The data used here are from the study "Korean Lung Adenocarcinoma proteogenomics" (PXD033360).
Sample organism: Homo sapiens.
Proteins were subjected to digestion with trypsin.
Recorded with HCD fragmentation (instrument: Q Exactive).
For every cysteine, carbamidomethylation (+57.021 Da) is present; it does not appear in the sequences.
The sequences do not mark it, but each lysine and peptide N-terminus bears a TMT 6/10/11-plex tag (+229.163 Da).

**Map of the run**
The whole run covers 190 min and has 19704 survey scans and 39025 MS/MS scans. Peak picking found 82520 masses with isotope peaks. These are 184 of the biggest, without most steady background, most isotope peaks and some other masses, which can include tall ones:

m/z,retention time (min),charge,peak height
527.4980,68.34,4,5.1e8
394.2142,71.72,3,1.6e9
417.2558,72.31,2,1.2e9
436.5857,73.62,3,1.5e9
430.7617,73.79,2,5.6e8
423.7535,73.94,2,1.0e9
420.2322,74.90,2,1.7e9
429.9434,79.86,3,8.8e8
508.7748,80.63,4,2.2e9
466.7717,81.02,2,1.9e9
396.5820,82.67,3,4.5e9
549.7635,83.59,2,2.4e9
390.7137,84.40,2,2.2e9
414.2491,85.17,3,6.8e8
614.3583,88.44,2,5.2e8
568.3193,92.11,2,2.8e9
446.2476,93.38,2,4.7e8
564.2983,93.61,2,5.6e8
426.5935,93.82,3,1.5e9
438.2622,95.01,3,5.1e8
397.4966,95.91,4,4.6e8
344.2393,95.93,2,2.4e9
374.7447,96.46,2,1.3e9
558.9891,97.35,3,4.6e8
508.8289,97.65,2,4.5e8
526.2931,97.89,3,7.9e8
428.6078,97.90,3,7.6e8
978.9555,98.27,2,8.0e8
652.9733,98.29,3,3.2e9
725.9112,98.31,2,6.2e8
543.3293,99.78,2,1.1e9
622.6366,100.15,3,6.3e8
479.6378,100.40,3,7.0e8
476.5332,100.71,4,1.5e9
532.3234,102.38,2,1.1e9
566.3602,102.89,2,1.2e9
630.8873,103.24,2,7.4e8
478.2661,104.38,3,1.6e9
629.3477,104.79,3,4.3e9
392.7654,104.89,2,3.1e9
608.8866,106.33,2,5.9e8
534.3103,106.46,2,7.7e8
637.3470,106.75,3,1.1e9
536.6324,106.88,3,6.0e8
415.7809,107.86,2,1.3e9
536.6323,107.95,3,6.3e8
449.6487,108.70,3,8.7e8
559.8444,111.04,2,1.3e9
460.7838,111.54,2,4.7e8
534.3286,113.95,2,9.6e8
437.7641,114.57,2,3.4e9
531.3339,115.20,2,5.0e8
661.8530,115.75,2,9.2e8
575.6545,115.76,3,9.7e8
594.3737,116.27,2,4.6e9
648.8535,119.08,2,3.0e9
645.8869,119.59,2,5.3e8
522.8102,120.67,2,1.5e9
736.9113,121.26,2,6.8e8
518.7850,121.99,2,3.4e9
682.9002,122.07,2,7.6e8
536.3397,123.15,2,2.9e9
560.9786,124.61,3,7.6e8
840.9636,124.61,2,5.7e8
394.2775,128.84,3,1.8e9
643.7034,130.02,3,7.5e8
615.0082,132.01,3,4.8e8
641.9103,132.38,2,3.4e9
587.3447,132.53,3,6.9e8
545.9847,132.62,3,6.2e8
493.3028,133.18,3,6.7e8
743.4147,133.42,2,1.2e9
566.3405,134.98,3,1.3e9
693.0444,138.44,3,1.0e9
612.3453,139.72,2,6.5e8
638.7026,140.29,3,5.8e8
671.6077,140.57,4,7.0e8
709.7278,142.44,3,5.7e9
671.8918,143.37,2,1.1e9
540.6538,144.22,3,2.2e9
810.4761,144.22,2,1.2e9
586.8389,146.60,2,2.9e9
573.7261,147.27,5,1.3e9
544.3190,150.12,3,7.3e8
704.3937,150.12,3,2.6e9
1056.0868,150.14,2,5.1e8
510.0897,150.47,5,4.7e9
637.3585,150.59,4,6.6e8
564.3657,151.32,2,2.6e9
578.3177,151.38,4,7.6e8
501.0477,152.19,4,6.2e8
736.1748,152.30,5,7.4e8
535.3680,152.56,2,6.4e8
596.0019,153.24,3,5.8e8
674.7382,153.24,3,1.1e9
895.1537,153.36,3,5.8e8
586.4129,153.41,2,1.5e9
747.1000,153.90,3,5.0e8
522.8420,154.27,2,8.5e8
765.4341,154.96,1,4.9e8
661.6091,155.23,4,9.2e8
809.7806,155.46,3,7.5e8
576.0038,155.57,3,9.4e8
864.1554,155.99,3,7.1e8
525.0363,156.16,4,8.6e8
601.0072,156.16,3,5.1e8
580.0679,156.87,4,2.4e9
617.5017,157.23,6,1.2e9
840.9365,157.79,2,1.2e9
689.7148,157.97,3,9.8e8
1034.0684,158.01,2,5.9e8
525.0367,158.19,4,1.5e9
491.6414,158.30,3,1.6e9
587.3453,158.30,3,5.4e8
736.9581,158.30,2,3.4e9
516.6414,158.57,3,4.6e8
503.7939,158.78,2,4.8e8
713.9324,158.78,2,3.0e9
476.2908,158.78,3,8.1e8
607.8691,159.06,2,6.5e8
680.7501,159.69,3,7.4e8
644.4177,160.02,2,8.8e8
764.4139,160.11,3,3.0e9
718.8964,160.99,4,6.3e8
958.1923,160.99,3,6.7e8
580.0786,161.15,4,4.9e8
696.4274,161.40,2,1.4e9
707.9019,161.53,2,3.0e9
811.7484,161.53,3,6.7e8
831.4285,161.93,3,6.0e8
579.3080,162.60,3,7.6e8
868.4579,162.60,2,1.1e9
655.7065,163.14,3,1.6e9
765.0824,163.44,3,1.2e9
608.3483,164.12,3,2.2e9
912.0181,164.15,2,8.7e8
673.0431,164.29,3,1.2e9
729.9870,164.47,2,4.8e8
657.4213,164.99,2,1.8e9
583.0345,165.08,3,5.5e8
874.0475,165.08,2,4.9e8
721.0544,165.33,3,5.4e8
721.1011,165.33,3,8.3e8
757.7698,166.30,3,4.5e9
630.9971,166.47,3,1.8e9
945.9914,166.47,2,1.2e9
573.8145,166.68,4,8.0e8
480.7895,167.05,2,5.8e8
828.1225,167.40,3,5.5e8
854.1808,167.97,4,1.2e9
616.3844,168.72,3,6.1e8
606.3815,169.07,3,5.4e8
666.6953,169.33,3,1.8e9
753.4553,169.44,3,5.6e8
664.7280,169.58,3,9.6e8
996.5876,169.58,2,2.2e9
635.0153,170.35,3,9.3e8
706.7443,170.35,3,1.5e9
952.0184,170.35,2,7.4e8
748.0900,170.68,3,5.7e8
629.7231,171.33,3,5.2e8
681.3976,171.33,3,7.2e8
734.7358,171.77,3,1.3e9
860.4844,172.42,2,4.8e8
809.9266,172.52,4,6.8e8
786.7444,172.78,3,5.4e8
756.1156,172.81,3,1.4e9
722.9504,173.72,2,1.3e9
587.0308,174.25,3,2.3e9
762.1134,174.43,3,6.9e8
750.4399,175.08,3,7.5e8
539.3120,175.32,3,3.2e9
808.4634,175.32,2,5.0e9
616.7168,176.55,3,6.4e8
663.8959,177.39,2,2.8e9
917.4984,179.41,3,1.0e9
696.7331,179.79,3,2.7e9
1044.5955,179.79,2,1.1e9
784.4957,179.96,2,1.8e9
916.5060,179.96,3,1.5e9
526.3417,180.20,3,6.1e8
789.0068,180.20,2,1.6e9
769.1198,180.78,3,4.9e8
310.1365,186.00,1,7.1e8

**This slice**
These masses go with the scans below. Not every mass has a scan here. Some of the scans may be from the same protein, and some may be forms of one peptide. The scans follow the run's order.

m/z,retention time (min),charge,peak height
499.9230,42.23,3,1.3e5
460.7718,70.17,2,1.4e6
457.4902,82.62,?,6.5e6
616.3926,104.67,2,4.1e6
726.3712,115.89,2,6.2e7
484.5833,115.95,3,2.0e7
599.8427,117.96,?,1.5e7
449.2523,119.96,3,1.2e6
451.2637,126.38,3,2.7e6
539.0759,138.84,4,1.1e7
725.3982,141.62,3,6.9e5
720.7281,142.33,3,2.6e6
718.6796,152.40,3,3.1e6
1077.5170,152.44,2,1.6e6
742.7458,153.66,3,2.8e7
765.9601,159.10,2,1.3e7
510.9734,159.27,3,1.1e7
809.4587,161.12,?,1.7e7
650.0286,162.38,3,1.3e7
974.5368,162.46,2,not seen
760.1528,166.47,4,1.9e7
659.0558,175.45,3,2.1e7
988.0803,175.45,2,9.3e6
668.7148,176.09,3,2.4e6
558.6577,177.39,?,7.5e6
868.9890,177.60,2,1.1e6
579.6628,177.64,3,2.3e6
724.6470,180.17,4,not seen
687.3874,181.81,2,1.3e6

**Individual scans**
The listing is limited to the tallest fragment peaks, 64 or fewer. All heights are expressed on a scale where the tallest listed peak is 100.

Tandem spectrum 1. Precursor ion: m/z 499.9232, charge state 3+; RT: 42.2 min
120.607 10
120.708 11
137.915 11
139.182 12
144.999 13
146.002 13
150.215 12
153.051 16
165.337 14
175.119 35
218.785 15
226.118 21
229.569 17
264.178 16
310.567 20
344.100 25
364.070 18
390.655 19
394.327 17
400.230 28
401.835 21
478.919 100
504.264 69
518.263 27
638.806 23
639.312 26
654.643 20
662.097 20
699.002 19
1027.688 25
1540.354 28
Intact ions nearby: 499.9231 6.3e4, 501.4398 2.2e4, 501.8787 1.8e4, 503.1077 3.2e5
Suggested sequence: no confident match

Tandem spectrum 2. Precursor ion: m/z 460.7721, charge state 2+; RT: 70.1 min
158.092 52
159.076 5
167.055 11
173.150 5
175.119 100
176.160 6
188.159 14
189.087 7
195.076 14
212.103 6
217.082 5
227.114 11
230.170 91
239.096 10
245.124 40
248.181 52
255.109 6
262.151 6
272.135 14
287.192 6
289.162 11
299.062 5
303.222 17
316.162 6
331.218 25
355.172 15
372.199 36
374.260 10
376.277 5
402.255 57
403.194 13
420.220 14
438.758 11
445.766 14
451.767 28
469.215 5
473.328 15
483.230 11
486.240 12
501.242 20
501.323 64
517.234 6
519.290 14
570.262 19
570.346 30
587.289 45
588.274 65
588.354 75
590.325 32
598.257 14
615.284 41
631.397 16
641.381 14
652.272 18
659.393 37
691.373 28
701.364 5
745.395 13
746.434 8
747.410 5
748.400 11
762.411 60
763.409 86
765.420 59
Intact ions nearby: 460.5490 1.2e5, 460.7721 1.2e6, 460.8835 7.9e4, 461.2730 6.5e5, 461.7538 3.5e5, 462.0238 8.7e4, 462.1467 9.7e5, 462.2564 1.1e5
Suggested sequence: TAVSASR
Reliability: 0.99
Peak labels:
| m/z | ion |
|---|---|
| 175.119 | y1 |
| 230.170 | cleaved tag |
| 588.354 | b4 |
| 501.323 | b3 |
| 402.255 | b2 |
| 158.092 | y1-NH3 |
| 245.124 | y2-NH3 |
| 659.393 | b5 |
| 590.325 | y6 |
| 570.346 | b4-H2O |
| 451.767 | p-H2O++ |
| 331.218 | b1 |
| 303.222 | a1 |
| 631.397 | a5 |
| 473.328 | a3 |
| 641.381 | b5-H2O |
| 420.220 | y4 |
| 519.290 | y5 |
| 403.194 | y4-NH3 |
| 374.260 | a2 |
| 262.151 | y2 |
| 316.162 | y3-NH3 |
| 159.076 | int SA |

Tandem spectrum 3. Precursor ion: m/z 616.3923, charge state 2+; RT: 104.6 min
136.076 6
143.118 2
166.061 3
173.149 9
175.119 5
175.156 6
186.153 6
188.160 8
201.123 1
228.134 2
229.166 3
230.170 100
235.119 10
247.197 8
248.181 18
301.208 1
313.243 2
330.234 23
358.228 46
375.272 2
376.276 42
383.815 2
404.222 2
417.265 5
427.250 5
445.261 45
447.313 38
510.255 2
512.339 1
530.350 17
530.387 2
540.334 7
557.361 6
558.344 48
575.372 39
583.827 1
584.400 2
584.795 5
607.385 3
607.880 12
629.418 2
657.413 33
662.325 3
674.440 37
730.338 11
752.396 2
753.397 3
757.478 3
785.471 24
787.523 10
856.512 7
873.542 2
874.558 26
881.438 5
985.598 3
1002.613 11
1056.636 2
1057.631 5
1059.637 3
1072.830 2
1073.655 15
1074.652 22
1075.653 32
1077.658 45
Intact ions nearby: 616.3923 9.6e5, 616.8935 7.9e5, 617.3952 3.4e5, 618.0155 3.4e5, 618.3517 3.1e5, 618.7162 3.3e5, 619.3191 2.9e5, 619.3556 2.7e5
Suggested sequence: QSIVQAK
Reliability: 0.99
Peak labels:
| m/z | ion |
|---|---|
| 230.170 | cleaved tag |
| 558.344 | b3 |
| 358.228 | b1 |
| 445.261 | b2 |
| 376.276 | y1 |
| 575.372 | y3 |
| 447.313 | y2 |
| 674.440 | y4 |
| 657.413 | b4 |
| 874.558 | y6 |
| 785.471 | b5 |
| 330.234 | a1 |
| 530.350 | a3 |
| 607.880 | p-NH3++ |
| 787.523 | y5 |
| 540.334 | b3-H2O |
| 856.512 | b6 |
| 557.361 | y3-H2O |
| 417.265 | a2 |
| 427.250 | b2-H2O |
| 607.385 | p-H2O++ |
| 757.478 | a5 |
| 228.134 | int VQ |
| 629.418 | a4 |
| 201.123 | int SI |

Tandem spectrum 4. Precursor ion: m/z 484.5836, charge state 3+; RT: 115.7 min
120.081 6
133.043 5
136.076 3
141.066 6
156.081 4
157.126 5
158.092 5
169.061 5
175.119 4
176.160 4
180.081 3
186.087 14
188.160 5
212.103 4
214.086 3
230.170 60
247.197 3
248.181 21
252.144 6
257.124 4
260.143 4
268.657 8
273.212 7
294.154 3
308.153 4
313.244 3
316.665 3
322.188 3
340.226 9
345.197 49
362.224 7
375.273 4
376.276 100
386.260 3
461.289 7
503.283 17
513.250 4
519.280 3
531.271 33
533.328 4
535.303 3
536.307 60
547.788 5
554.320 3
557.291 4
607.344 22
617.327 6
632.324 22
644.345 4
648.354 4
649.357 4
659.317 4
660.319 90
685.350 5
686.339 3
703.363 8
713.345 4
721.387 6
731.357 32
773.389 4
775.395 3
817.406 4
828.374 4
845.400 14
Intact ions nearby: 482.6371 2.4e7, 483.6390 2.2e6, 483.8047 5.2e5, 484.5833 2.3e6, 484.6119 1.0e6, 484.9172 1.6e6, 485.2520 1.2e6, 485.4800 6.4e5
Suggested sequence: DWEANACK
Reliability: 0.99
Peak labels:
| m/z | ion |
|---|---|
| 376.276 | y1 |
| 660.319 | b3 |
| 536.307 | y2 |
| 230.170 | cleaved tag |
| 345.197 | b1 |
| 531.271 | b2 |
| 731.357 | b4 |
| 607.344 | y3 |
| 632.324 | a3 |
| 503.283 | a2 |
| 845.400 | b5 |
| 186.087 | int AN |
| 268.657 | y2++ |
| 703.363 | a4 |
| 721.387 | y4 |
| 158.092 | int AN-CO |
| 133.043 | C(cam) immonium |
| 257.124 | int ANA |
| 260.143 | y2-NH3++ |
| 817.406 | a5 |
| 713.345 | b4-H2O |
| 828.374 | b5-NH3 |
| 775.395 | y5-NH3 |
| 519.280 | y2-NH3 |

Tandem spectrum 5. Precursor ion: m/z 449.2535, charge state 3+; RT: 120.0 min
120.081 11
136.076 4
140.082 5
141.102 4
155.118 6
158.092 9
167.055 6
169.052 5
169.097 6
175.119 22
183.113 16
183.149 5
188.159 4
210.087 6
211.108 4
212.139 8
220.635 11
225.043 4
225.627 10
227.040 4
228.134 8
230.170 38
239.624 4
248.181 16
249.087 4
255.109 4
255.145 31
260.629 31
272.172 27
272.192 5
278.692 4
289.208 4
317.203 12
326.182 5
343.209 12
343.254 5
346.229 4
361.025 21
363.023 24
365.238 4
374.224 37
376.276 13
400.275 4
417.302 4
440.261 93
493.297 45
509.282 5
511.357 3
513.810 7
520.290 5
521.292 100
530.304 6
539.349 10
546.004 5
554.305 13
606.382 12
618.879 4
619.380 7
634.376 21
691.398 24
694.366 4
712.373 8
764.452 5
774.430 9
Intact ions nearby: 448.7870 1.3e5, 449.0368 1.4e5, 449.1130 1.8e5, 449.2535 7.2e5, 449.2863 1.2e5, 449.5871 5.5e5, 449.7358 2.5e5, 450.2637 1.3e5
Suggested sequence: SGFLGTNPAPR
Reliability: 0.99
Peak labels:
| m/z | ion |
|---|---|
| 521.292 | b3 |
| 440.261 | y4 |
| 493.297 | a3 |
| 230.170 | cleaved tag |
| 374.224 | b2 |
| 255.145 | y2-NH3 |
| 272.172 | y2 |
| 691.398 | b5 |
| 175.119 | y1 |
| 634.376 | b4 |
| 554.305 | y5 |
| 317.203 | b1 |
| 606.382 | a4 |
| 343.209 | y3 |
| 120.081 | F immonium |
| 220.635 | y4++ |
| 158.092 | y1-NH3 |
| 774.430 | b6-H2O |
| 712.373 | y7 |
| 169.097 | int PA |
| 326.182 | y3-NH3 |
| 141.102 | int PA-CO |
| 346.229 | a2 |
| 694.366 | y7-H2O |
| 289.208 | a1 |

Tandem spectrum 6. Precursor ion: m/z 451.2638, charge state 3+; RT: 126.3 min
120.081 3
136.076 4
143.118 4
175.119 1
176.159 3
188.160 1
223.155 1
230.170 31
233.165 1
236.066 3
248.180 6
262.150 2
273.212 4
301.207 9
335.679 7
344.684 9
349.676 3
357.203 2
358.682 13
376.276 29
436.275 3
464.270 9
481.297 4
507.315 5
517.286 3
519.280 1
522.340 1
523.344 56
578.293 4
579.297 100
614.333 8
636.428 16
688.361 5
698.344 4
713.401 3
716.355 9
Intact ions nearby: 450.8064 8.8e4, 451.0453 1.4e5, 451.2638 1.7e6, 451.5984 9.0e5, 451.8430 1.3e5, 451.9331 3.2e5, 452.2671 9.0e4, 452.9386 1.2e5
Suggested sequence: AYDHLFK
Reliability: 0.99
Peak labels:
| m/z | ion |
|---|---|
| 579.297 | b3 |
| 523.344 | y2 |
| 230.170 | cleaved tag |
| 376.276 | y1 |
| 636.428 | y3 |
| 358.682 | b4++ |
| 301.207 | b1 |
| 716.355 | b4 |
| 464.270 | b2 |
| 688.361 | a4 |
| 136.076 | Y immonium |
| 273.212 | a1 |
| 698.344 | b4-H2O |
| 120.081 | F immonium |
| 436.275 | a2 |
| 349.676 | b4-H2O++ |
| 517.286 | y6-H2O++ |

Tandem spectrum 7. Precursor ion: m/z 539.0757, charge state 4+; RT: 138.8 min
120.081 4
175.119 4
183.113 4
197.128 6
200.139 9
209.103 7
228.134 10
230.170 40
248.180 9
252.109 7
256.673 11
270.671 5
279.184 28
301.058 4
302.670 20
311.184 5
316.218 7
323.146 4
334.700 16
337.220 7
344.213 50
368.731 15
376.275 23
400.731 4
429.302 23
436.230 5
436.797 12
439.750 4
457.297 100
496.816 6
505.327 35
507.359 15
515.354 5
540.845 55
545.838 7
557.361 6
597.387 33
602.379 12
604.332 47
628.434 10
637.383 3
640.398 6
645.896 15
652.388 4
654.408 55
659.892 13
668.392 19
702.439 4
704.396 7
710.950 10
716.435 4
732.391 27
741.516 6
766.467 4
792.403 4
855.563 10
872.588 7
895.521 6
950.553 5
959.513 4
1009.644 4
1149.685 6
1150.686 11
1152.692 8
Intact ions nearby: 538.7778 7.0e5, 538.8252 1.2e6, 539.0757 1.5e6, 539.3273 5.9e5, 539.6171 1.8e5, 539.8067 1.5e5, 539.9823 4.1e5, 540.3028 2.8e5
Suggested sequence: NLM(ox)QLNLAHNILRK at M+1
Reliability: 0.99
Peak labels:
| m/z | ion |
|---|---|
| 457.297 | b2 |
| 654.408 | y9++ |
| 540.845 | y7++ |
| 344.213 | b1 |
| 604.332 | b3 |
| 230.170 | cleaved tag |
| 505.327 | y6++ |
| 597.387 | y8++ |
| 732.391 | b4 |
| 429.302 | a2 |
| 376.275 | y1 |
| 668.392 | b4-CH4SO |
| 645.896 | y9-NH3++ |
| 436.797 | y5++ |
| 855.563 | y5-NH3 |
| 228.134 | int LN |
| 710.950 | y10++ |
| 628.434 | y3-NH3 |
| 200.139 | int LN-CO |
| 316.218 | a1 |
| 704.396 | a4 |
| 209.103 | int AH |
| 337.220 | y6+++ |
| 872.588 | y5 |
| 252.109 | int HN |
| 496.816 | y6-NH3++ |
| 741.516 | y4-NH3 |
| 895.521 | b6-CH4SO |
| 515.354 | y2-NH3 |
| 436.230 | int NLAH |
| 1009.644 | y6 |
| 766.467 | y11-NH3++ |
| 702.439 | y10-NH3++ |
| 323.146 | int AHN |
| 959.513 | b6 |

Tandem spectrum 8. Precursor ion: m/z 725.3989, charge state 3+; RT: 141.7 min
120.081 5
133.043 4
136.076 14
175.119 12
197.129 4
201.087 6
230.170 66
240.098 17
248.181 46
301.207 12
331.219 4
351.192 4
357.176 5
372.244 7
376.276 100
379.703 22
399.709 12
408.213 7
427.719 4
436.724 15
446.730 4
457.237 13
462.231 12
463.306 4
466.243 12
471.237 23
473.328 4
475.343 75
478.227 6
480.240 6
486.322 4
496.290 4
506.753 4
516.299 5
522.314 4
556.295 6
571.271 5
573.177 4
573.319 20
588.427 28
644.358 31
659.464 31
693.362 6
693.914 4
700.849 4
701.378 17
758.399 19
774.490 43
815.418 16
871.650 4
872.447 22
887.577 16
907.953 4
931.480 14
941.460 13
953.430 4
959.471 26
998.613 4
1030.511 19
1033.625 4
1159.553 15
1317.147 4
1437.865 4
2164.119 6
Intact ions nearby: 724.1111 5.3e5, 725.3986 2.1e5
Suggested sequence: AAGSGAGGGGSAEQLDALVK
Reliability: 0.99
Peak labels:
| m/z | ion |
|---|---|
| 376.276 | y1 |
| 475.343 | y2 |
| 230.170 | cleaved tag |
| 774.490 | y5 |
| 659.464 | y4 |
| 644.358 | b6 |
| 588.427 | y3 |
| 959.471 | b11 |
| 872.447 | b10 |
| 573.319 | b5 |
| 1030.511 | b12 |
| 758.399 | b8 |
| 701.378 | b7 |
| 887.577 | y6 |
| 815.418 | b9 |
| 1159.553 | b13 |
| 931.480 | a11 |
| 941.460 | b11-H2O |
| 301.207 | b1 |
| 372.244 | b2 |
| 201.087 | int AE |
| 516.299 | b4 |
| 357.176 | int QLD |
| 998.613 | y7-NH3 |

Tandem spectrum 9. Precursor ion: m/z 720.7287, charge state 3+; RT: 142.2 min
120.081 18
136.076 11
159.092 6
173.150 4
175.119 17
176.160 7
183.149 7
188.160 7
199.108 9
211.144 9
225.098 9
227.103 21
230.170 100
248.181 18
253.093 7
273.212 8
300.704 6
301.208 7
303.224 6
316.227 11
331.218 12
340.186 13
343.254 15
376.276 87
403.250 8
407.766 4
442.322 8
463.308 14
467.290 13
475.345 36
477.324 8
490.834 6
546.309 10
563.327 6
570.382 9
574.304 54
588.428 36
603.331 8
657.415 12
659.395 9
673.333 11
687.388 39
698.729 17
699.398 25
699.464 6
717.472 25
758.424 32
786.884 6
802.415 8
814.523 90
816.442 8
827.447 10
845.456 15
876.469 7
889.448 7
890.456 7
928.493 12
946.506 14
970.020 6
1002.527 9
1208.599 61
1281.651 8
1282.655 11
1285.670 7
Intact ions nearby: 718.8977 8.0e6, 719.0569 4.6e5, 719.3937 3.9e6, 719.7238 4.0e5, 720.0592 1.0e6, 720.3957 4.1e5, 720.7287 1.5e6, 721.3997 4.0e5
Suggested sequence: ETGGILRSLEDALAEAQR at M+2
Reliability: 0.60
Peak labels:
| m/z | ion |
|---|---|
| 230.170 | cleaved tag |
| 574.304 | b4 |
| 687.388 | b5 |
| 175.119 | y1 |
| 331.218 | a1 |
| 546.309 | a4 |
| 659.395 | a5 |

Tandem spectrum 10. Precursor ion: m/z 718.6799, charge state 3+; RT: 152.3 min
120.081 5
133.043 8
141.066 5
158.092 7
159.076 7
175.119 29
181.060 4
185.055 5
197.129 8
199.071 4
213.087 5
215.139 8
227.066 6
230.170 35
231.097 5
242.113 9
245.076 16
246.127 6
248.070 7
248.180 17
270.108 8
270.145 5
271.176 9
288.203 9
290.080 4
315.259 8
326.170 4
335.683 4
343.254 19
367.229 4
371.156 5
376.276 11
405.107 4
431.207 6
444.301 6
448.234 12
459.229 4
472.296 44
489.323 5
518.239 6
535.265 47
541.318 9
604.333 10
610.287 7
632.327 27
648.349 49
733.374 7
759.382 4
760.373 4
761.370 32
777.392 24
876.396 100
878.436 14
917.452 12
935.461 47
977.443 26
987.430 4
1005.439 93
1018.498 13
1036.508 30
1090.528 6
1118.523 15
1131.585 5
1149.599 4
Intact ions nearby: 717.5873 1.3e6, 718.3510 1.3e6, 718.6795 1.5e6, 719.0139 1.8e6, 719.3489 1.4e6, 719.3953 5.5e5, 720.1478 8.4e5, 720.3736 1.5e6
Suggested sequence: LECEDELTGTEISCLR
Reliability: 0.99
Peak labels:
| m/z | ion |
|---|---|
| 876.396 | b5 |
| 1005.439 | b6 |
| 648.349 | y5 |
| 935.461 | y8 |
| 535.265 | y4 |
| 472.296 | b2 |
| 230.170 | cleaved tag |
| 761.370 | b4 |
| 1036.508 | y9 |
| 175.119 | y1 |
| 632.327 | b3 |
| 977.443 | a6 |
| 777.392 | y6 |
| 343.254 | b1 |
| 245.076 | int ED |
| 1118.523 | b7 |
| 878.436 | y7 |
| 1018.498 | y9-H2O |
| 917.452 | y8-H2O |
| 448.234 | y3 |
| 604.333 | a3 |
| 288.203 | y2 |
| 271.176 | y2-NH3 |
| 215.139 | int LT |
| 133.043 | C(cam) immonium |
| 315.259 | a1 |
| 197.129 | int LT-H2O |
| 158.092 | y1-NH3 |
| 733.374 | a4 |
| 159.076 | int TG |
| 248.070 | int SC |
| 431.207 | y3-NH3 |
| 444.301 | a2 |
| 518.239 | y4-NH3 |
| 1090.528 | a7 |
| 227.066 | int ED-H2O |
| 231.097 | int TE |
| 213.087 | int TE-H2O |
| 141.066 | int TG-H2O |
| 1131.585 | y10-H2O |
| 405.107 | int CED |
| 1149.599 | y10 |
| 290.080 | int EC |
| 759.382 | y6-H2O |
| 987.430 | b6-H2O |
| 459.229 | y8-H2O++ |

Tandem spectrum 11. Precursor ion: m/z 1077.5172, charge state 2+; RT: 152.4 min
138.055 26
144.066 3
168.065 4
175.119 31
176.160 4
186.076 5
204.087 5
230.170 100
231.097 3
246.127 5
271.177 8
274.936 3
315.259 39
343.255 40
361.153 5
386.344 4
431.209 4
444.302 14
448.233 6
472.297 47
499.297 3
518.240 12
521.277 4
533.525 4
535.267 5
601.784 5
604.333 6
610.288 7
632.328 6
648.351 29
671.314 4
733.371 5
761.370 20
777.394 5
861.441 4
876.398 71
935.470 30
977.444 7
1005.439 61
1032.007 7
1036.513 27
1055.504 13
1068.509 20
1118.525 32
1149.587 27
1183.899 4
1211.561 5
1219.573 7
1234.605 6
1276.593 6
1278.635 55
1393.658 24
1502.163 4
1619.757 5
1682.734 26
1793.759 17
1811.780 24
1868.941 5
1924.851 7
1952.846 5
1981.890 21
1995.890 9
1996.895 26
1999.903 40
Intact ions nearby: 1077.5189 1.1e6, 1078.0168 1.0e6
The same neutral mass as scan 10, at another charge and at about the same time. The peaks in common include scan 10's y1, y3, y4, y5, y6, y8, y9 and y10.
Suggested sequence: LECEDELTGTEISCLR
Reliability: 0.99
Peak labels:
| m/z | ion |
|---|---|
| 230.170 | cleaved tag |
| 876.398 | b5 |
| 1005.439 | b6 |
| 1278.635 | y11 |
| 472.297 | b2 |
| 343.255 | b1 |
| 315.259 | a1 |
| 1118.525 | b7 |
| 175.119 | y1 |
| 935.470 | y8 |
| 648.351 | y5 |
| 1149.587 | y10 |
| 1036.513 | y9 |
| 1682.734 | y14 |
| 1393.658 | y12 |
| 1811.780 | y15 |
| 761.370 | b4 |
| 1068.509 | p-H2O++ |
| 1793.759 | y15-H2O |
| 444.302 | a2 |
| 518.240 | y4-NH3 |
| 271.177 | y2-NH3 |
| 977.444 | a6 |
| 1219.573 | b8 |
| 448.233 | y3 |
| 1276.593 | b9 |
| 632.328 | b3 |
| 604.333 | a3 |
| 733.371 | a4 |
| 777.394 | y6 |
| 361.153 | int ISC |
| 535.267 | y4 |
| 1619.757 | b12 |
| 431.209 | y3-NH3 |
| 231.097 | int TE |

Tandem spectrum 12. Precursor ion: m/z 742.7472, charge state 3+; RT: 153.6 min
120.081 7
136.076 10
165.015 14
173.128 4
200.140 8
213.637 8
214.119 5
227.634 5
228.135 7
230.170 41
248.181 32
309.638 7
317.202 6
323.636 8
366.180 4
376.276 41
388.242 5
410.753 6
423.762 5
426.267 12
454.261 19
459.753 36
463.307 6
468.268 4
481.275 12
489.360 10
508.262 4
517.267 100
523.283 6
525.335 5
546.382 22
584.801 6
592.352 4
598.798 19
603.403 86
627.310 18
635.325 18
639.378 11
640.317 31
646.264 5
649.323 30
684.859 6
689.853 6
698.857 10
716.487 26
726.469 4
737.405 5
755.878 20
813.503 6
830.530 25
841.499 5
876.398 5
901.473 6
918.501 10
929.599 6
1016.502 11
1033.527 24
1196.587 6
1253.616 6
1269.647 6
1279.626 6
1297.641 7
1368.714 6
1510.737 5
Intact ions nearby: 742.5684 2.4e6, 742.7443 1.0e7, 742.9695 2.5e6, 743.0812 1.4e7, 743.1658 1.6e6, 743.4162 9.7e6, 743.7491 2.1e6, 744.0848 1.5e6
Suggested sequence: GRVNFDDYTVNLGGLK
Reliability: 0.99
Peak labels:
| m/z | ion |
|---|---|
| 517.267 | b7++ |
| 603.403 | y4 |
| 230.170 | cleaved tag |
| 376.276 | y1 |
| 459.753 | b6++ |
| 640.317 | b9-H2O++ |
| 649.323 | b9++ |
| 716.487 | y5 |
| 830.530 | y6 |
| 1033.527 | b7 |
| 546.382 | y3 |
| 755.878 | b11++ |
| 598.798 | b8++ |
| 426.267 | b2-NH3 |
| 639.378 | b4-NH3 |
| 1016.502 | b7-NH3 |
| 918.501 | b6 |
| 698.857 | b10++ |
| 136.076 | Y immonium |
| 489.360 | y2 |
| 200.140 | int NL-CO |
| 213.637 | b2-NH3++ |
| 1297.641 | b9 |
| 120.081 | F immonium |
| 228.135 | int NL |
| 1269.647 | a9 |
| 1196.587 | b8 |
| 901.473 | b6-NH3 |
| 689.853 | b10-H2O++ |
| 929.599 | y7 |
| 813.503 | y6-NH3 |
| 1279.626 | b9-H2O |
| 525.335 | b3-NH3 |
| 214.119 | int VN |
| 1510.737 | b11 |
| 508.262 | b7-H2O++ |

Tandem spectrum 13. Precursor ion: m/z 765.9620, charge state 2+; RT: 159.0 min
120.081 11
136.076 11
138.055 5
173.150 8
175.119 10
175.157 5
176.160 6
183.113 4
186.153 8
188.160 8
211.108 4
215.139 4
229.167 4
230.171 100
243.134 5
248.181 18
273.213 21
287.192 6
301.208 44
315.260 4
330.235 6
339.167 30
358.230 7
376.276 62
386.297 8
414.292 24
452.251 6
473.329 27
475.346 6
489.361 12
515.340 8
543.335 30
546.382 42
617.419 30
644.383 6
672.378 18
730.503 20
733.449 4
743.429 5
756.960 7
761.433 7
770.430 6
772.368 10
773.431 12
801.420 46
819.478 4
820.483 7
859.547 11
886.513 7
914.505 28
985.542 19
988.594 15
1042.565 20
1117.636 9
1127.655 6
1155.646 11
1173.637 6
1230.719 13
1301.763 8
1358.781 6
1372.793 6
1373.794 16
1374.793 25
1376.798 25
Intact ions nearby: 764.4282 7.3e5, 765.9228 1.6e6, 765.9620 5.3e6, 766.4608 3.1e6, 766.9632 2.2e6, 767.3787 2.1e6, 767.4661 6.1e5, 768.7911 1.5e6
Suggested sequence: ALEEELAGLK
Reliability: 0.99
Peak labels:
| m/z | ion |
|---|---|
| 230.171 | cleaved tag |
| 376.276 | y1 |
| 801.420 | b5 |
| 301.208 | b1 |
| 546.382 | y3 |
| 617.419 | y4 |
| 543.335 | b3 |
| 914.505 | b6 |
| 414.292 | b2 |
| 273.213 | a1 |
| 1042.565 | b8 |
| 730.503 | y5 |
| 985.542 | b7 |
| 672.378 | b4 |
| 988.594 | y7 |
| 1230.719 | y9 |
| 489.361 | y2 |
| 773.431 | a5 |
| 859.547 | y6 |
| 1155.646 | b9 |
| 1117.636 | y8 |
| 386.297 | a2 |
| 515.340 | a3 |
| 886.513 | a6 |
| 756.960 | p-H2O++ |
| 644.383 | a4 |
| 1127.655 | a9 |
| 243.134 | int LE |
| 215.139 | int LE-CO |

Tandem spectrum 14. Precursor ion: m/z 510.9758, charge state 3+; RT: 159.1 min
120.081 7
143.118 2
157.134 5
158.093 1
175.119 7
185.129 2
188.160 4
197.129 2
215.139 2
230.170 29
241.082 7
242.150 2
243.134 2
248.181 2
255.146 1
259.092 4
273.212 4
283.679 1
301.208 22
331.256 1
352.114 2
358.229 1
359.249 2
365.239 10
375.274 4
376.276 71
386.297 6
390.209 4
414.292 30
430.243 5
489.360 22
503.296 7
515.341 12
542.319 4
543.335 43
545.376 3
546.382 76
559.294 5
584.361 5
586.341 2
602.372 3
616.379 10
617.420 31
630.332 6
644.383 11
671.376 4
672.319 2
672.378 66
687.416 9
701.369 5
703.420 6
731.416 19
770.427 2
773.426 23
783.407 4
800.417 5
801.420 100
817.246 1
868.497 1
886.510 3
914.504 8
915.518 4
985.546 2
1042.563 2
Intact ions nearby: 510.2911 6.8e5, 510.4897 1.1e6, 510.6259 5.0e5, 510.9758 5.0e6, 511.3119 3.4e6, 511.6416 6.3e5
Same neutral mass as scan 13, in a different charge state and at about the same time. The peaks in common include that scan's b5, b6, b7, b8, y1, y2, y3 and y4.
Suggested sequence: ALEEELAGLK
Reliability: 0.99
Peak labels:
| m/z | ion |
|---|---|
| 801.420 | b5 |
| 546.382 | y3 |
| 376.276 | y1 |
| 672.378 | b4 |
| 543.335 | b3 |
| 617.420 | y4 |
| 414.292 | b2 |
| 230.170 | cleaved tag |
| 773.426 | a5 |
| 489.360 | y2 |
| 301.208 | b1 |
| 515.341 | a3 |
| 644.383 | a4 |
| 914.504 | b6 |
| 241.082 | int EE-H2O |
| 386.297 | a2 |
| 157.134 | int LA-CO |
| 273.212 | a1 |
| 259.092 | int EE |
| 783.407 | b5-H2O |
| 886.510 | a6 |
| 1042.563 | b8 |
| 985.546 | b7 |
| 243.134 | int LE |
| 215.139 | int LE-CO |
| 185.129 | int LA |
| 242.150 | int LAG |
| 359.249 | y1-NH3 |

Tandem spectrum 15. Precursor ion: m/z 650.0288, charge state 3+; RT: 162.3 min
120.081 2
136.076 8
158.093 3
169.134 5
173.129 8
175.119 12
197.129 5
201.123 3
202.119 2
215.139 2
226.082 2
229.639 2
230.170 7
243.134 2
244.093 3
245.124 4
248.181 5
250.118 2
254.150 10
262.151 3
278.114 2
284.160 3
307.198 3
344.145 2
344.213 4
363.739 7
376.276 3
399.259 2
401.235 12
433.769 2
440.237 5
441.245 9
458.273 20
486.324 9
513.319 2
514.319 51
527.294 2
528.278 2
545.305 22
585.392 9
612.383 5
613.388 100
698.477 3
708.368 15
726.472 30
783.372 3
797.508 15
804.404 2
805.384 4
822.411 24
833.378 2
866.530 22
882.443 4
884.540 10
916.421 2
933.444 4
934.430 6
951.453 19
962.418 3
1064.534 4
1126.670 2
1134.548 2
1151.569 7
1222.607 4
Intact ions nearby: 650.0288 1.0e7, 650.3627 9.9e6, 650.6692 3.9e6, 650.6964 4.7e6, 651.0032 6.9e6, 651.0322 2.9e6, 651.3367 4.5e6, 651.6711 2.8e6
Suggested sequence: NGLVIASLENYSPVSR
Reliability: 0.99
Peak labels:
| m/z | ion |
|---|---|
| 613.388 | b4 |
| 514.319 | b3 |
| 726.472 | b5 |
| 822.411 | y7 |
| 545.305 | y5 |
| 866.530 | b7-H2O |
| 458.273 | y4 |
| 951.453 | y8 |
| 797.508 | b6 |
| 708.368 | y6 |
| 175.119 | y1 |
| 401.235 | b2 |
| 884.540 | b7 |
| 486.324 | a3 |
| 441.245 | y4-NH3 |
| 585.392 | a4 |
| 173.129 | int SL-CO |
| 136.076 | Y immonium |
| 230.170 | cleaved tag |
| 1151.569 | y10 |
| 934.430 | y8-NH3 |
| 197.129 | int PV |
| 169.134 | int PV-CO |
| 805.384 | y7-NH3 |
| 1222.607 | y11 |
| 245.124 | y2-NH3 |
| 933.444 | y8-H2O |
| 344.213 | b1 |
| 1064.534 | y9 |
| 284.160 | int SPV |
| 201.123 | int SL |
| 262.151 | y2 |
| 158.093 | y1-NH3 |
| 698.477 | a5 |
| 244.093 | int EN |
| 278.114 | int NY |
| 243.134 | int LE |
| 226.082 | int EN-H2O |
| 1134.548 | y10-NH3 |
| 527.294 | y5-H2O |
| 804.404 | y7-H2O |
| 215.139 | int LE-CO |
| 250.118 | int NY-CO |
| 1126.670 | b9 |
| 229.639 | y4++ |
| 528.278 | y5-NH3 |

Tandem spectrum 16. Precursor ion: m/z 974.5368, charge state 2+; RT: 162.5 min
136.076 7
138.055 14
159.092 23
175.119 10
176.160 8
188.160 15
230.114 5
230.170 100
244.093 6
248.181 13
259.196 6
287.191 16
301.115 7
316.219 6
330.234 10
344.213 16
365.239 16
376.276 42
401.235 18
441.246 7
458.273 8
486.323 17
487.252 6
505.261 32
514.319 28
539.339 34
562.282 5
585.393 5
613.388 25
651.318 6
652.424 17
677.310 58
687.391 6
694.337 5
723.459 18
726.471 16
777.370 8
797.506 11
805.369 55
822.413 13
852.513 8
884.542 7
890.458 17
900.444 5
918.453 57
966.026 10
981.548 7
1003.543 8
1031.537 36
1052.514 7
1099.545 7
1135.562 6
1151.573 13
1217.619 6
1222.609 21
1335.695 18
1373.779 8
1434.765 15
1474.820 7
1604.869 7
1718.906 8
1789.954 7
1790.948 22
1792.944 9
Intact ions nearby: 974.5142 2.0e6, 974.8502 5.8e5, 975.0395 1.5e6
The same neutral mass as scan 15, in a different charge state and at about the same time. Shared peaks include that scan's b5, b6, b7, y1, y4, y7, y10 and y11.
Suggested sequence: NGLVIASLENYSPVSR
Reliability: 0.99
Peak labels:
| m/z | ion |
|---|---|
| 230.170 | cleaved tag |
| 514.319 | b3 |
| 613.388 | b4 |
| 1222.609 | y11 |
| 1335.695 | y12 |
| 401.235 | b2 |
| 486.323 | a3 |
| 726.471 | b5 |
| 344.213 | b1 |
| 1434.765 | y13 |
| 1151.573 | y10 |
| 822.413 | y7 |
| 797.506 | b6 |
| 175.119 | y1 |
| 966.026 | p-NH3++ |
| 458.273 | y4 |
| 884.542 | b7 |
| 441.246 | y4-NH3 |
| 136.076 | Y immonium |
| 1604.869 | y15 |
| 316.219 | a1 |
| 585.393 | a4 |

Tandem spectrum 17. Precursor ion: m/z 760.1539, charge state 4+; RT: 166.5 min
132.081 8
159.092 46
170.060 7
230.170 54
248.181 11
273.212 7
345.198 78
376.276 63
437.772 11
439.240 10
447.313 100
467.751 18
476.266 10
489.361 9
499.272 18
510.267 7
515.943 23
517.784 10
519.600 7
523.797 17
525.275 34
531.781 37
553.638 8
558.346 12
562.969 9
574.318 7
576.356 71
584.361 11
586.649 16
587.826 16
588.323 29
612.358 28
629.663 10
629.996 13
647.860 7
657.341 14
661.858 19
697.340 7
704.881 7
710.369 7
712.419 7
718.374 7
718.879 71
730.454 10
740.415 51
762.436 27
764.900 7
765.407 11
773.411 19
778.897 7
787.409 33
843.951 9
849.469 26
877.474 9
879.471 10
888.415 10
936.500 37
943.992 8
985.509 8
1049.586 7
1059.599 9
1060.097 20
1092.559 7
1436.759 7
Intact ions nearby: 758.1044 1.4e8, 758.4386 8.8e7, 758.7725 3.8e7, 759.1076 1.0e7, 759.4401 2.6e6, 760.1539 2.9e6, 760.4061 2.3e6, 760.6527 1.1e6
Suggested sequence: DPGLQHGQLFNHLAETLSSWEAK at M+1
Reliability: 0.99
Peak labels:
| m/z | ion |
|---|---|
| 447.313 | y2 |
| 345.198 | b1 |
| 718.879 | b11++ |
| 576.356 | y3 |
| 376.276 | y1 |
| 230.170 | cleaved tag |
| 740.415 | b5 |
| 159.092 | W immonium |
| 936.500 | y6 |
| 531.781 | b8++ |
| 525.275 | b12+++ |
| 787.409 | b12++ |
| 588.323 | b9++ |
| 612.358 | b4 |
| 762.436 | y4 |
| 849.469 | y5 |
| 661.858 | b10++ |
| 467.751 | b7++ |
| 499.272 | b3 |
| 586.649 | b14+++ |
| 629.996 | b15+++ M+1 |
| 558.346 | y3-H2O |
| 584.361 | a4 |
| 439.240 | b6++ |
| 879.471 | b14++ |
| 629.663 | b15+++ |
| 877.474 | b6 |
| 562.969 | b13+++ |
| 843.951 | b13++ |
| 985.509 | b16-H2O++ |
| 943.992 | b15++ |
| 778.897 | b12-NH3++ |
| 710.369 | b11-NH3++ |
| 1049.586 | y7 |
| 712.419 | a5 |
| 1436.759 | b11 |

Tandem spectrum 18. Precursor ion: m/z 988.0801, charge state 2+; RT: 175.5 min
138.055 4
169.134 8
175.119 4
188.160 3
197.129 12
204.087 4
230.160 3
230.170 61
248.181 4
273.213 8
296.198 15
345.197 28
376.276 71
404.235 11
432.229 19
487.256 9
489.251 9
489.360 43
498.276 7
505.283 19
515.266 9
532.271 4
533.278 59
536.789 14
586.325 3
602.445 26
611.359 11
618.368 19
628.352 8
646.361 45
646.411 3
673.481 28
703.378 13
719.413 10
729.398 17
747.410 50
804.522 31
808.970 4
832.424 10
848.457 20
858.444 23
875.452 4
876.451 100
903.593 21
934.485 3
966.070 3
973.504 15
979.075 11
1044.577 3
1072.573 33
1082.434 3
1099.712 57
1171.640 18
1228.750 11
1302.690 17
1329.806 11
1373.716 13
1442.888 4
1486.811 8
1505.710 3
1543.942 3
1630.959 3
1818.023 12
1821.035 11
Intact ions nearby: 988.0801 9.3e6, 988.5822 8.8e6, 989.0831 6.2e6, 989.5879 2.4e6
Suggested sequence: DSTLTEPVVMALLK
Reliability: 0.99
Peak labels:
| m/z | ion |
|---|---|
| 876.451 | b6 |
| 376.276 | y1 |
| 230.170 | cleaved tag |
| 533.278 | b3 |
| 1099.712 | y8 |
| 747.410 | b5 |
| 646.361 | b4 |
| 489.360 | y2 |
| 1072.573 | b8 |
| 804.522 | y5 |
| 345.197 | b1 |
| 673.481 | y4 |
| 602.445 | y3 |
| 858.444 | b6-H2O |
| 903.593 | y6 |
| 848.457 | a6 |
| 432.229 | b2 |
| 505.283 | a3 |
| 618.368 | a4 |
| 1171.640 | b9 |
| 1302.690 | b10 |
| 729.398 | b5-H2O |
| 296.198 | int PVV |
| 973.504 | b7 |
| 1373.716 | b11 |
| 197.129 | int PV |
| 979.075 | p-H2O++ |
| 1329.806 | y10 |
| 1228.750 | y9 |
| 404.235 | a2 |
| 611.359 | int PVVMAL |
| 719.413 | a5 |
| 515.266 | b3-H2O |
| 1486.811 | b12 |
| 628.352 | b4-H2O |
| 169.134 | int PV-CO |
| 498.276 | int PVVMA |
| 1442.888 | y11 |
| 1543.942 | y12 |
| 1044.577 | a8 |
| 1630.959 | y13 |

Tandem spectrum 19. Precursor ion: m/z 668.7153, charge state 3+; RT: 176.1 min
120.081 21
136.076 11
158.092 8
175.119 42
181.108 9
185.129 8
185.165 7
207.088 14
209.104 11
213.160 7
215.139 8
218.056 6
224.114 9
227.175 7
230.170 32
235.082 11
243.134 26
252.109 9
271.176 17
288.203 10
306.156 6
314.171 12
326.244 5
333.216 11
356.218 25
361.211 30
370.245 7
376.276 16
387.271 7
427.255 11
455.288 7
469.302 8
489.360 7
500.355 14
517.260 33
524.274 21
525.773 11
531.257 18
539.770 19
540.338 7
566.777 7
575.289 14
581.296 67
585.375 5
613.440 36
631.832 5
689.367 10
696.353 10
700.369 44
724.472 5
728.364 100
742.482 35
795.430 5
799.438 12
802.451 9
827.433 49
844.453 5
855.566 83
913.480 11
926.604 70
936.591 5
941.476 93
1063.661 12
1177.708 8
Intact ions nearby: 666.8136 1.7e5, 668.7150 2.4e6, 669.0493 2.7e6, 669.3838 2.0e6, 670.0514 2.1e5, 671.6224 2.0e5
Suggested sequence: MYGFVNHALELLVIR
Reliability: 0.99
Peak labels:
| m/z | ion |
|---|---|
| 728.364 | b4 |
| 941.476 | b6 |
| 855.566 | y7 |
| 926.604 | y8 |
| 581.296 | b3 |
| 827.433 | b5 |
| 700.369 | a4 |
| 175.119 | y1 |
| 613.440 | y5 |
| 742.482 | y6 |
| 230.170 | cleaved tag |
| 361.211 | b1 |
| 243.134 | int LE |
| 356.218 | int LEL |
| 524.274 | b2 |
| 120.081 | F immonium |
| 539.770 | b7++ |
| 531.257 | b7-NH3++ |
| 271.176 | y2-NH3 |
| 575.289 | b8++ |
| 500.355 | y4 |
| 314.171 | int ALE |
| 799.438 | a5 |
| 1063.661 | y9 |
| 136.076 | Y immonium |
| 209.104 | int HA |
| 427.255 | int ALEL |
| 333.216 | a1 |
| 913.480 | a6 |
| 696.353 | b10++ |
| 288.203 | y2 |
| 224.114 | int NH-CO |
| 252.109 | int NH |
| 181.108 | int HA-CO |
| 469.302 | int LELL |
| 215.139 | int LE-CO |
| 185.129 | int AL |
| 158.092 | y1-NH3 |
| 1177.708 | y10 |
| 566.777 | b8-NH3++ |
| 213.160 | int LV |
| 387.271 | y3 |
| 370.245 | y3-NH3 |
| 227.175 | int LL |
| 185.165 | int LV-CO |
| 455.288 | y8-NH3++ |
| 326.244 | int LLV |
| 631.832 | b9++ |
| 724.472 | y6-H2O |

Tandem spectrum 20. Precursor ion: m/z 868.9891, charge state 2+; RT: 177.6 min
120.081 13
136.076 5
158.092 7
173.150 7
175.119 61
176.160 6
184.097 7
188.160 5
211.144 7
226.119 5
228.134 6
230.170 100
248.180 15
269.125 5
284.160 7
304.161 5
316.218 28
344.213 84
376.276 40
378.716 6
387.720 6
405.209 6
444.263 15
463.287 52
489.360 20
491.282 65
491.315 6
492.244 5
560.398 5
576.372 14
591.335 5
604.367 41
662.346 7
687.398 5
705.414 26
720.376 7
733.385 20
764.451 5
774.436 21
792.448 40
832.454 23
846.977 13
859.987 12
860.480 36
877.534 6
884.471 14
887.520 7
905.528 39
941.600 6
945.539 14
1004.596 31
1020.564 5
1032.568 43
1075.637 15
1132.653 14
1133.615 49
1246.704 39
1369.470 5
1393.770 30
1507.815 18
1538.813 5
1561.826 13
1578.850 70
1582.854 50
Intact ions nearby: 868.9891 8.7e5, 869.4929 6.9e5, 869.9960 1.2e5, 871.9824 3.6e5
Suggested sequence: NFLTSLVAGLSTER
Reliability: 0.99
Peak labels:
| m/z | ion |
|---|---|
| 230.170 | cleaved tag |
| 344.213 | b1 |
| 491.282 | b2 |
| 175.119 | y1 |
| 463.287 | a2 |
| 1133.615 | y11 |
| 1032.568 | y10 |
| 604.367 | b3 |
| 792.448 | b5 |
| 905.528 | b6 |
| 1246.704 | y12 |
| 860.480 | p-NH3++ |
| 1004.596 | b7 |
| 1393.770 | y13 |
| 316.218 | a1 |
| 705.414 | b4 |
| 832.454 | y8 |
| 774.436 | b5-H2O |
| 733.385 | y7 |
| 1075.637 | b8 |
| 1132.653 | b9 |
| 576.372 | a3 |
| 945.539 | y9 |
| 120.081 | F immonium |
| 859.987 | p-H2O++ |
| 662.346 | y6 |
| 887.520 | b6-H2O |
| 158.092 | y1-NH3 |
| 228.134 | int VAG |
| 877.534 | a6 |
| 405.209 | y3 |
| 764.451 | a5 |
| 687.398 | b4-H2O |
| 492.244 | y4 |
| 304.161 | y2 |

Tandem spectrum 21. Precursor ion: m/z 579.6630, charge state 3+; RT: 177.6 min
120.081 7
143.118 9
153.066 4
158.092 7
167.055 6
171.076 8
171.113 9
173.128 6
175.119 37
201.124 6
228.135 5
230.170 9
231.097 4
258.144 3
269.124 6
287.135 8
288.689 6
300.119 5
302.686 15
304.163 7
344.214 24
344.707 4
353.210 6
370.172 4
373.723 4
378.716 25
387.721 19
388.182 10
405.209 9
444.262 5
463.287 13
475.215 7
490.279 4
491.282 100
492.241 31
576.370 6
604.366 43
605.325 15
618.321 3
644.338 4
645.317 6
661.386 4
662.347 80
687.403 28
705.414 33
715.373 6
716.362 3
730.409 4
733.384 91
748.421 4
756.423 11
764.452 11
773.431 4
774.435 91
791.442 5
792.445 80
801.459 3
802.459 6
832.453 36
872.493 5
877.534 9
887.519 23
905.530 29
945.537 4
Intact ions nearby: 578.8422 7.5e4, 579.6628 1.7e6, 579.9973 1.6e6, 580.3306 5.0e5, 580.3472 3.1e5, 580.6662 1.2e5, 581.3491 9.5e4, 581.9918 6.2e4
The same neutral mass as scan 20, in a different charge state and at about the same time. Recurring here: scan 20's y1, y2, y3, y4, y6, y7, y8 and y9.
Suggested sequence: NFLTSLVAGLSTER
Reliability: 0.99
Peak labels:
| m/z | ion |
|---|---|
| 491.282 | b2 |
| 733.384 | y7 |
| 774.435 | b5-H2O |
| 662.347 | y6 |
| 792.445 | b5 |
| 604.366 | b3 |
| 175.119 | y1 |
| 832.453 | y8 |
| 705.414 | b4 |
| 492.241 | y4 |
| 905.530 | b6 |
| 687.403 | b4-H2O |
| 344.214 | b1 |
| 887.519 | b6-H2O |
| 605.325 | y5 |
| 463.287 | a2 |
| 764.452 | a5 |
| 388.182 | y3-NH3 |
| 143.118 | int VA-CO |
| 877.534 | a6 |
| 171.113 | int VA |
| 405.209 | y3 |
| 230.170 | cleaved tag |
| 287.135 | y2-NH3 |
| 304.163 | y2 |
| 475.215 | y4-NH3 |
| 158.092 | y1-NH3 |
| 120.081 | F immonium |
| 201.124 | int SL |
| 576.370 | a3 |
| 645.317 | y6-NH3 |
| 173.128 | int SL-CO |
| 715.373 | y7-H2O |
| 228.135 | int VAG |
| 644.338 | y6-H2O |
| 231.097 | int TE |
| 945.537 | y9 |
| 258.144 | int GLS |
| 716.362 | y7-NH3 |

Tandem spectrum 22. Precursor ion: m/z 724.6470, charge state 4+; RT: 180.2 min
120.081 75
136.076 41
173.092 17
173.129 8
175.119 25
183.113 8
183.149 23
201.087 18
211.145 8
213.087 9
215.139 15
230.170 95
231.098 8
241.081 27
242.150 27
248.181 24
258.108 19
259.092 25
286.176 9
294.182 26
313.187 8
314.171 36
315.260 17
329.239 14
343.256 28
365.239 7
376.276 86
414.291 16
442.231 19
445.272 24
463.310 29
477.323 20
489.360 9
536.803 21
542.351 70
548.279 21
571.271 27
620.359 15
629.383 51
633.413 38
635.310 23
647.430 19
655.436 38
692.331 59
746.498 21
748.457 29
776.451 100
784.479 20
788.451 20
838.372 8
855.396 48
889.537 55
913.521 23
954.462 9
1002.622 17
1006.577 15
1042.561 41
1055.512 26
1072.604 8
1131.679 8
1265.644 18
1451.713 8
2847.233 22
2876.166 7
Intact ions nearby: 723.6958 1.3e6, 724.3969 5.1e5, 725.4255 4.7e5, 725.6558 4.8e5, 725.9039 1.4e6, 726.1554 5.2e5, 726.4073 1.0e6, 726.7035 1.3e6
Suggested sequence: VVSNFILQALQGEPLTVYGSGSQTR at M+2
Reliability: 0.95
Peak labels:
| m/z | ion |
|---|---|
| 776.451 | b5 |
| 230.170 | cleaved tag |
| 120.081 | F immonium |
| 692.331 | y7 |
| 889.537 | b6 |
| 629.383 | b4 |
| 855.396 | y8 |
| 136.076 | Y immonium |
| 748.457 | a5 |
| 1055.512 | y10 |
| 175.119 | y1 |
| 635.310 | y6 |
| 548.279 | y5 |
| 1265.644 | y12 |
| 1002.622 | b7 |
| 329.239 | b1 |
| 954.462 | y9 |
| 313.187 | int LQA |
| 1451.713 | y14 |
| 838.372 | y8-NH3 |

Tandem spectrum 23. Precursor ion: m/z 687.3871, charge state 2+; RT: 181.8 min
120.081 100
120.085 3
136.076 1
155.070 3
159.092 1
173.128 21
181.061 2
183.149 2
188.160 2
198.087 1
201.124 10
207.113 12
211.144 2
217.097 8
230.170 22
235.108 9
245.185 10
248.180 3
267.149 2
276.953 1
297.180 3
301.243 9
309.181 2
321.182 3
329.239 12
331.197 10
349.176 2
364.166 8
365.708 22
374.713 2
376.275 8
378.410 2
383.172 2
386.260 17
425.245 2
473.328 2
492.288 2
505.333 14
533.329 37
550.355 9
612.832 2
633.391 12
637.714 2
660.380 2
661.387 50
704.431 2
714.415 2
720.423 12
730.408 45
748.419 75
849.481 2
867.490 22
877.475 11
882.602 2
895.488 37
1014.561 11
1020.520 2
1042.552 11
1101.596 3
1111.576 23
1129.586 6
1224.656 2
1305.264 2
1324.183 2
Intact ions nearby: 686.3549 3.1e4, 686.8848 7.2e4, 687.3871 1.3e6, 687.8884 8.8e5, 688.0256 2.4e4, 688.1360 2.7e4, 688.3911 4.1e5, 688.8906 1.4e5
Suggested sequence: VGFQSFFSLI
Reliability: 0.99
Peak labels:
| m/z | ion |
|---|---|
| 120.081 | F immonium |
| 748.419 | b5 |
| 661.387 | b4 |
| 730.408 | b5-H2O |
| 895.488 | b6 |
| 533.329 | b3 |
| 1111.576 | b8-H2O |
| 230.170 | cleaved tag |
| 867.490 | a6 |
| 173.128 | int SL-CO |
| 386.260 | b2 |
| 505.333 | a3 |
| 720.423 | a5 |
| 207.113 | int SF-CO |
| 329.239 | b1 |
| 633.391 | a4 |
| 1014.561 | a7 |
| 1042.552 | b7 |
| 877.475 | b6-H2O |
| 245.185 | y2 |
| 201.124 | int SL |
| 301.243 | a1 |
| 235.108 | int SF |
| 217.097 | int SF-H2O |
| 1129.586 | b8 |
| 1101.596 | a8 |
| 1224.656 | b9-H2O |

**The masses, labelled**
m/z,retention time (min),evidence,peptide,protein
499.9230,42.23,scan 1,unassigned,-
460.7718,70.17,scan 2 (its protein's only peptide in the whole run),TAVSASR,MRE11 (rests on one peptide)
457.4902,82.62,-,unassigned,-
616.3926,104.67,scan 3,QSIVQAK,LTN1
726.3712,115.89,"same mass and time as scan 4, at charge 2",DWEANACK,GFPT1
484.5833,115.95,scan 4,DWEANACK,GFPT1
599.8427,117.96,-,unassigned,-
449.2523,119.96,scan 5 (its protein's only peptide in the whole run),SGFLGTNPAPR,DERPC (rests on one peptide)
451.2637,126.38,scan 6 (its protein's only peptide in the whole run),AYDHLFK,RAB13 (rests on one peptide)
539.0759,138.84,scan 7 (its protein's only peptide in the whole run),NLM(ox)QLNLAHNILRK at M+1,PRELP (rests on one peptide)
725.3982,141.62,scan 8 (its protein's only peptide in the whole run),AAGSGAGGGGSAEQLDALVK,GLRX5 (rests on one peptide)
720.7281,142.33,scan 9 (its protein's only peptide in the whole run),ETGGILRSLEDALAEAQR at M+2 (uncertain),"SMC2, if the peptide is right (rests on one peptide)"
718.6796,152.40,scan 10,LECEDELTGTEISCLR,GUCY1B1
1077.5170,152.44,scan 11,LECEDELTGTEISCLR,GUCY1B1
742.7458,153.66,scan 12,GRVNFDDYTVNLGGLK,GFPT1
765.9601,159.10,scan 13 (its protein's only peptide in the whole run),ALEEELAGLK,SMC2 (rests on one peptide)
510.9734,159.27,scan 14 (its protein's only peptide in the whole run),ALEEELAGLK,SMC2 (rests on one peptide)
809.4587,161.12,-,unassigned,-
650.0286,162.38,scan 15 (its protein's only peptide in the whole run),NGLVIASLENYSPVSR,UQCRC2 (rests on one peptide)
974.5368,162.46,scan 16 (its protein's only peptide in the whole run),NGLVIASLENYSPVSR,UQCRC2 (rests on one peptide)
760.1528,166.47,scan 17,DPGLQHGQLFNHLAETLSSWEAK at M+1,LTN1
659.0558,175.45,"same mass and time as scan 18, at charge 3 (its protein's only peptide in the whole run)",DSTLTEPVVMALLK,PPP2R5C (rests on one peptide)
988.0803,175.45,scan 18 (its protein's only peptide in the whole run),DSTLTEPVVMALLK,PPP2R5C (rests on one peptide)
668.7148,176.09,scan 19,MYGFVNHALELLVIR,GUCY1B1
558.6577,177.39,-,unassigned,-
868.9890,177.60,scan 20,NFLTSLVAGLSTER,LTN1
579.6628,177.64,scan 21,NFLTSLVAGLSTER,LTN1
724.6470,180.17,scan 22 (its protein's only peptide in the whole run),VVSNFILQALQGEPLTVYGSGSQTR at M+2,UXS1 (rests on one peptide)
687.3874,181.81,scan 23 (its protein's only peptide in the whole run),VGFQSFFSLI,S100A10 (rests on one peptide)

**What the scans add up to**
- Scans 3, 17, 20 and 21: 3 peptides of E3 ubiquitin-protein ligase listerin (LTN1, O94822). These scans cover residues 384-397, 448-470 and 639-645 of its 1766 residues.
- Scans 4 and 12: 2 peptides of Glutamine--fructose-6-phosphate aminotransferase [isomerizing] 1 (GFPT1, Q06210). These scans cover residues 49-56 and 360-375 of its 699 residues.
- Scans 10, 11 and 19: 2 peptides of Guanylate cyclase soluble subunit beta-1 (GUCY1B1, Q02153). These scans cover residues 1-15 and 290-305 of its 619 residues.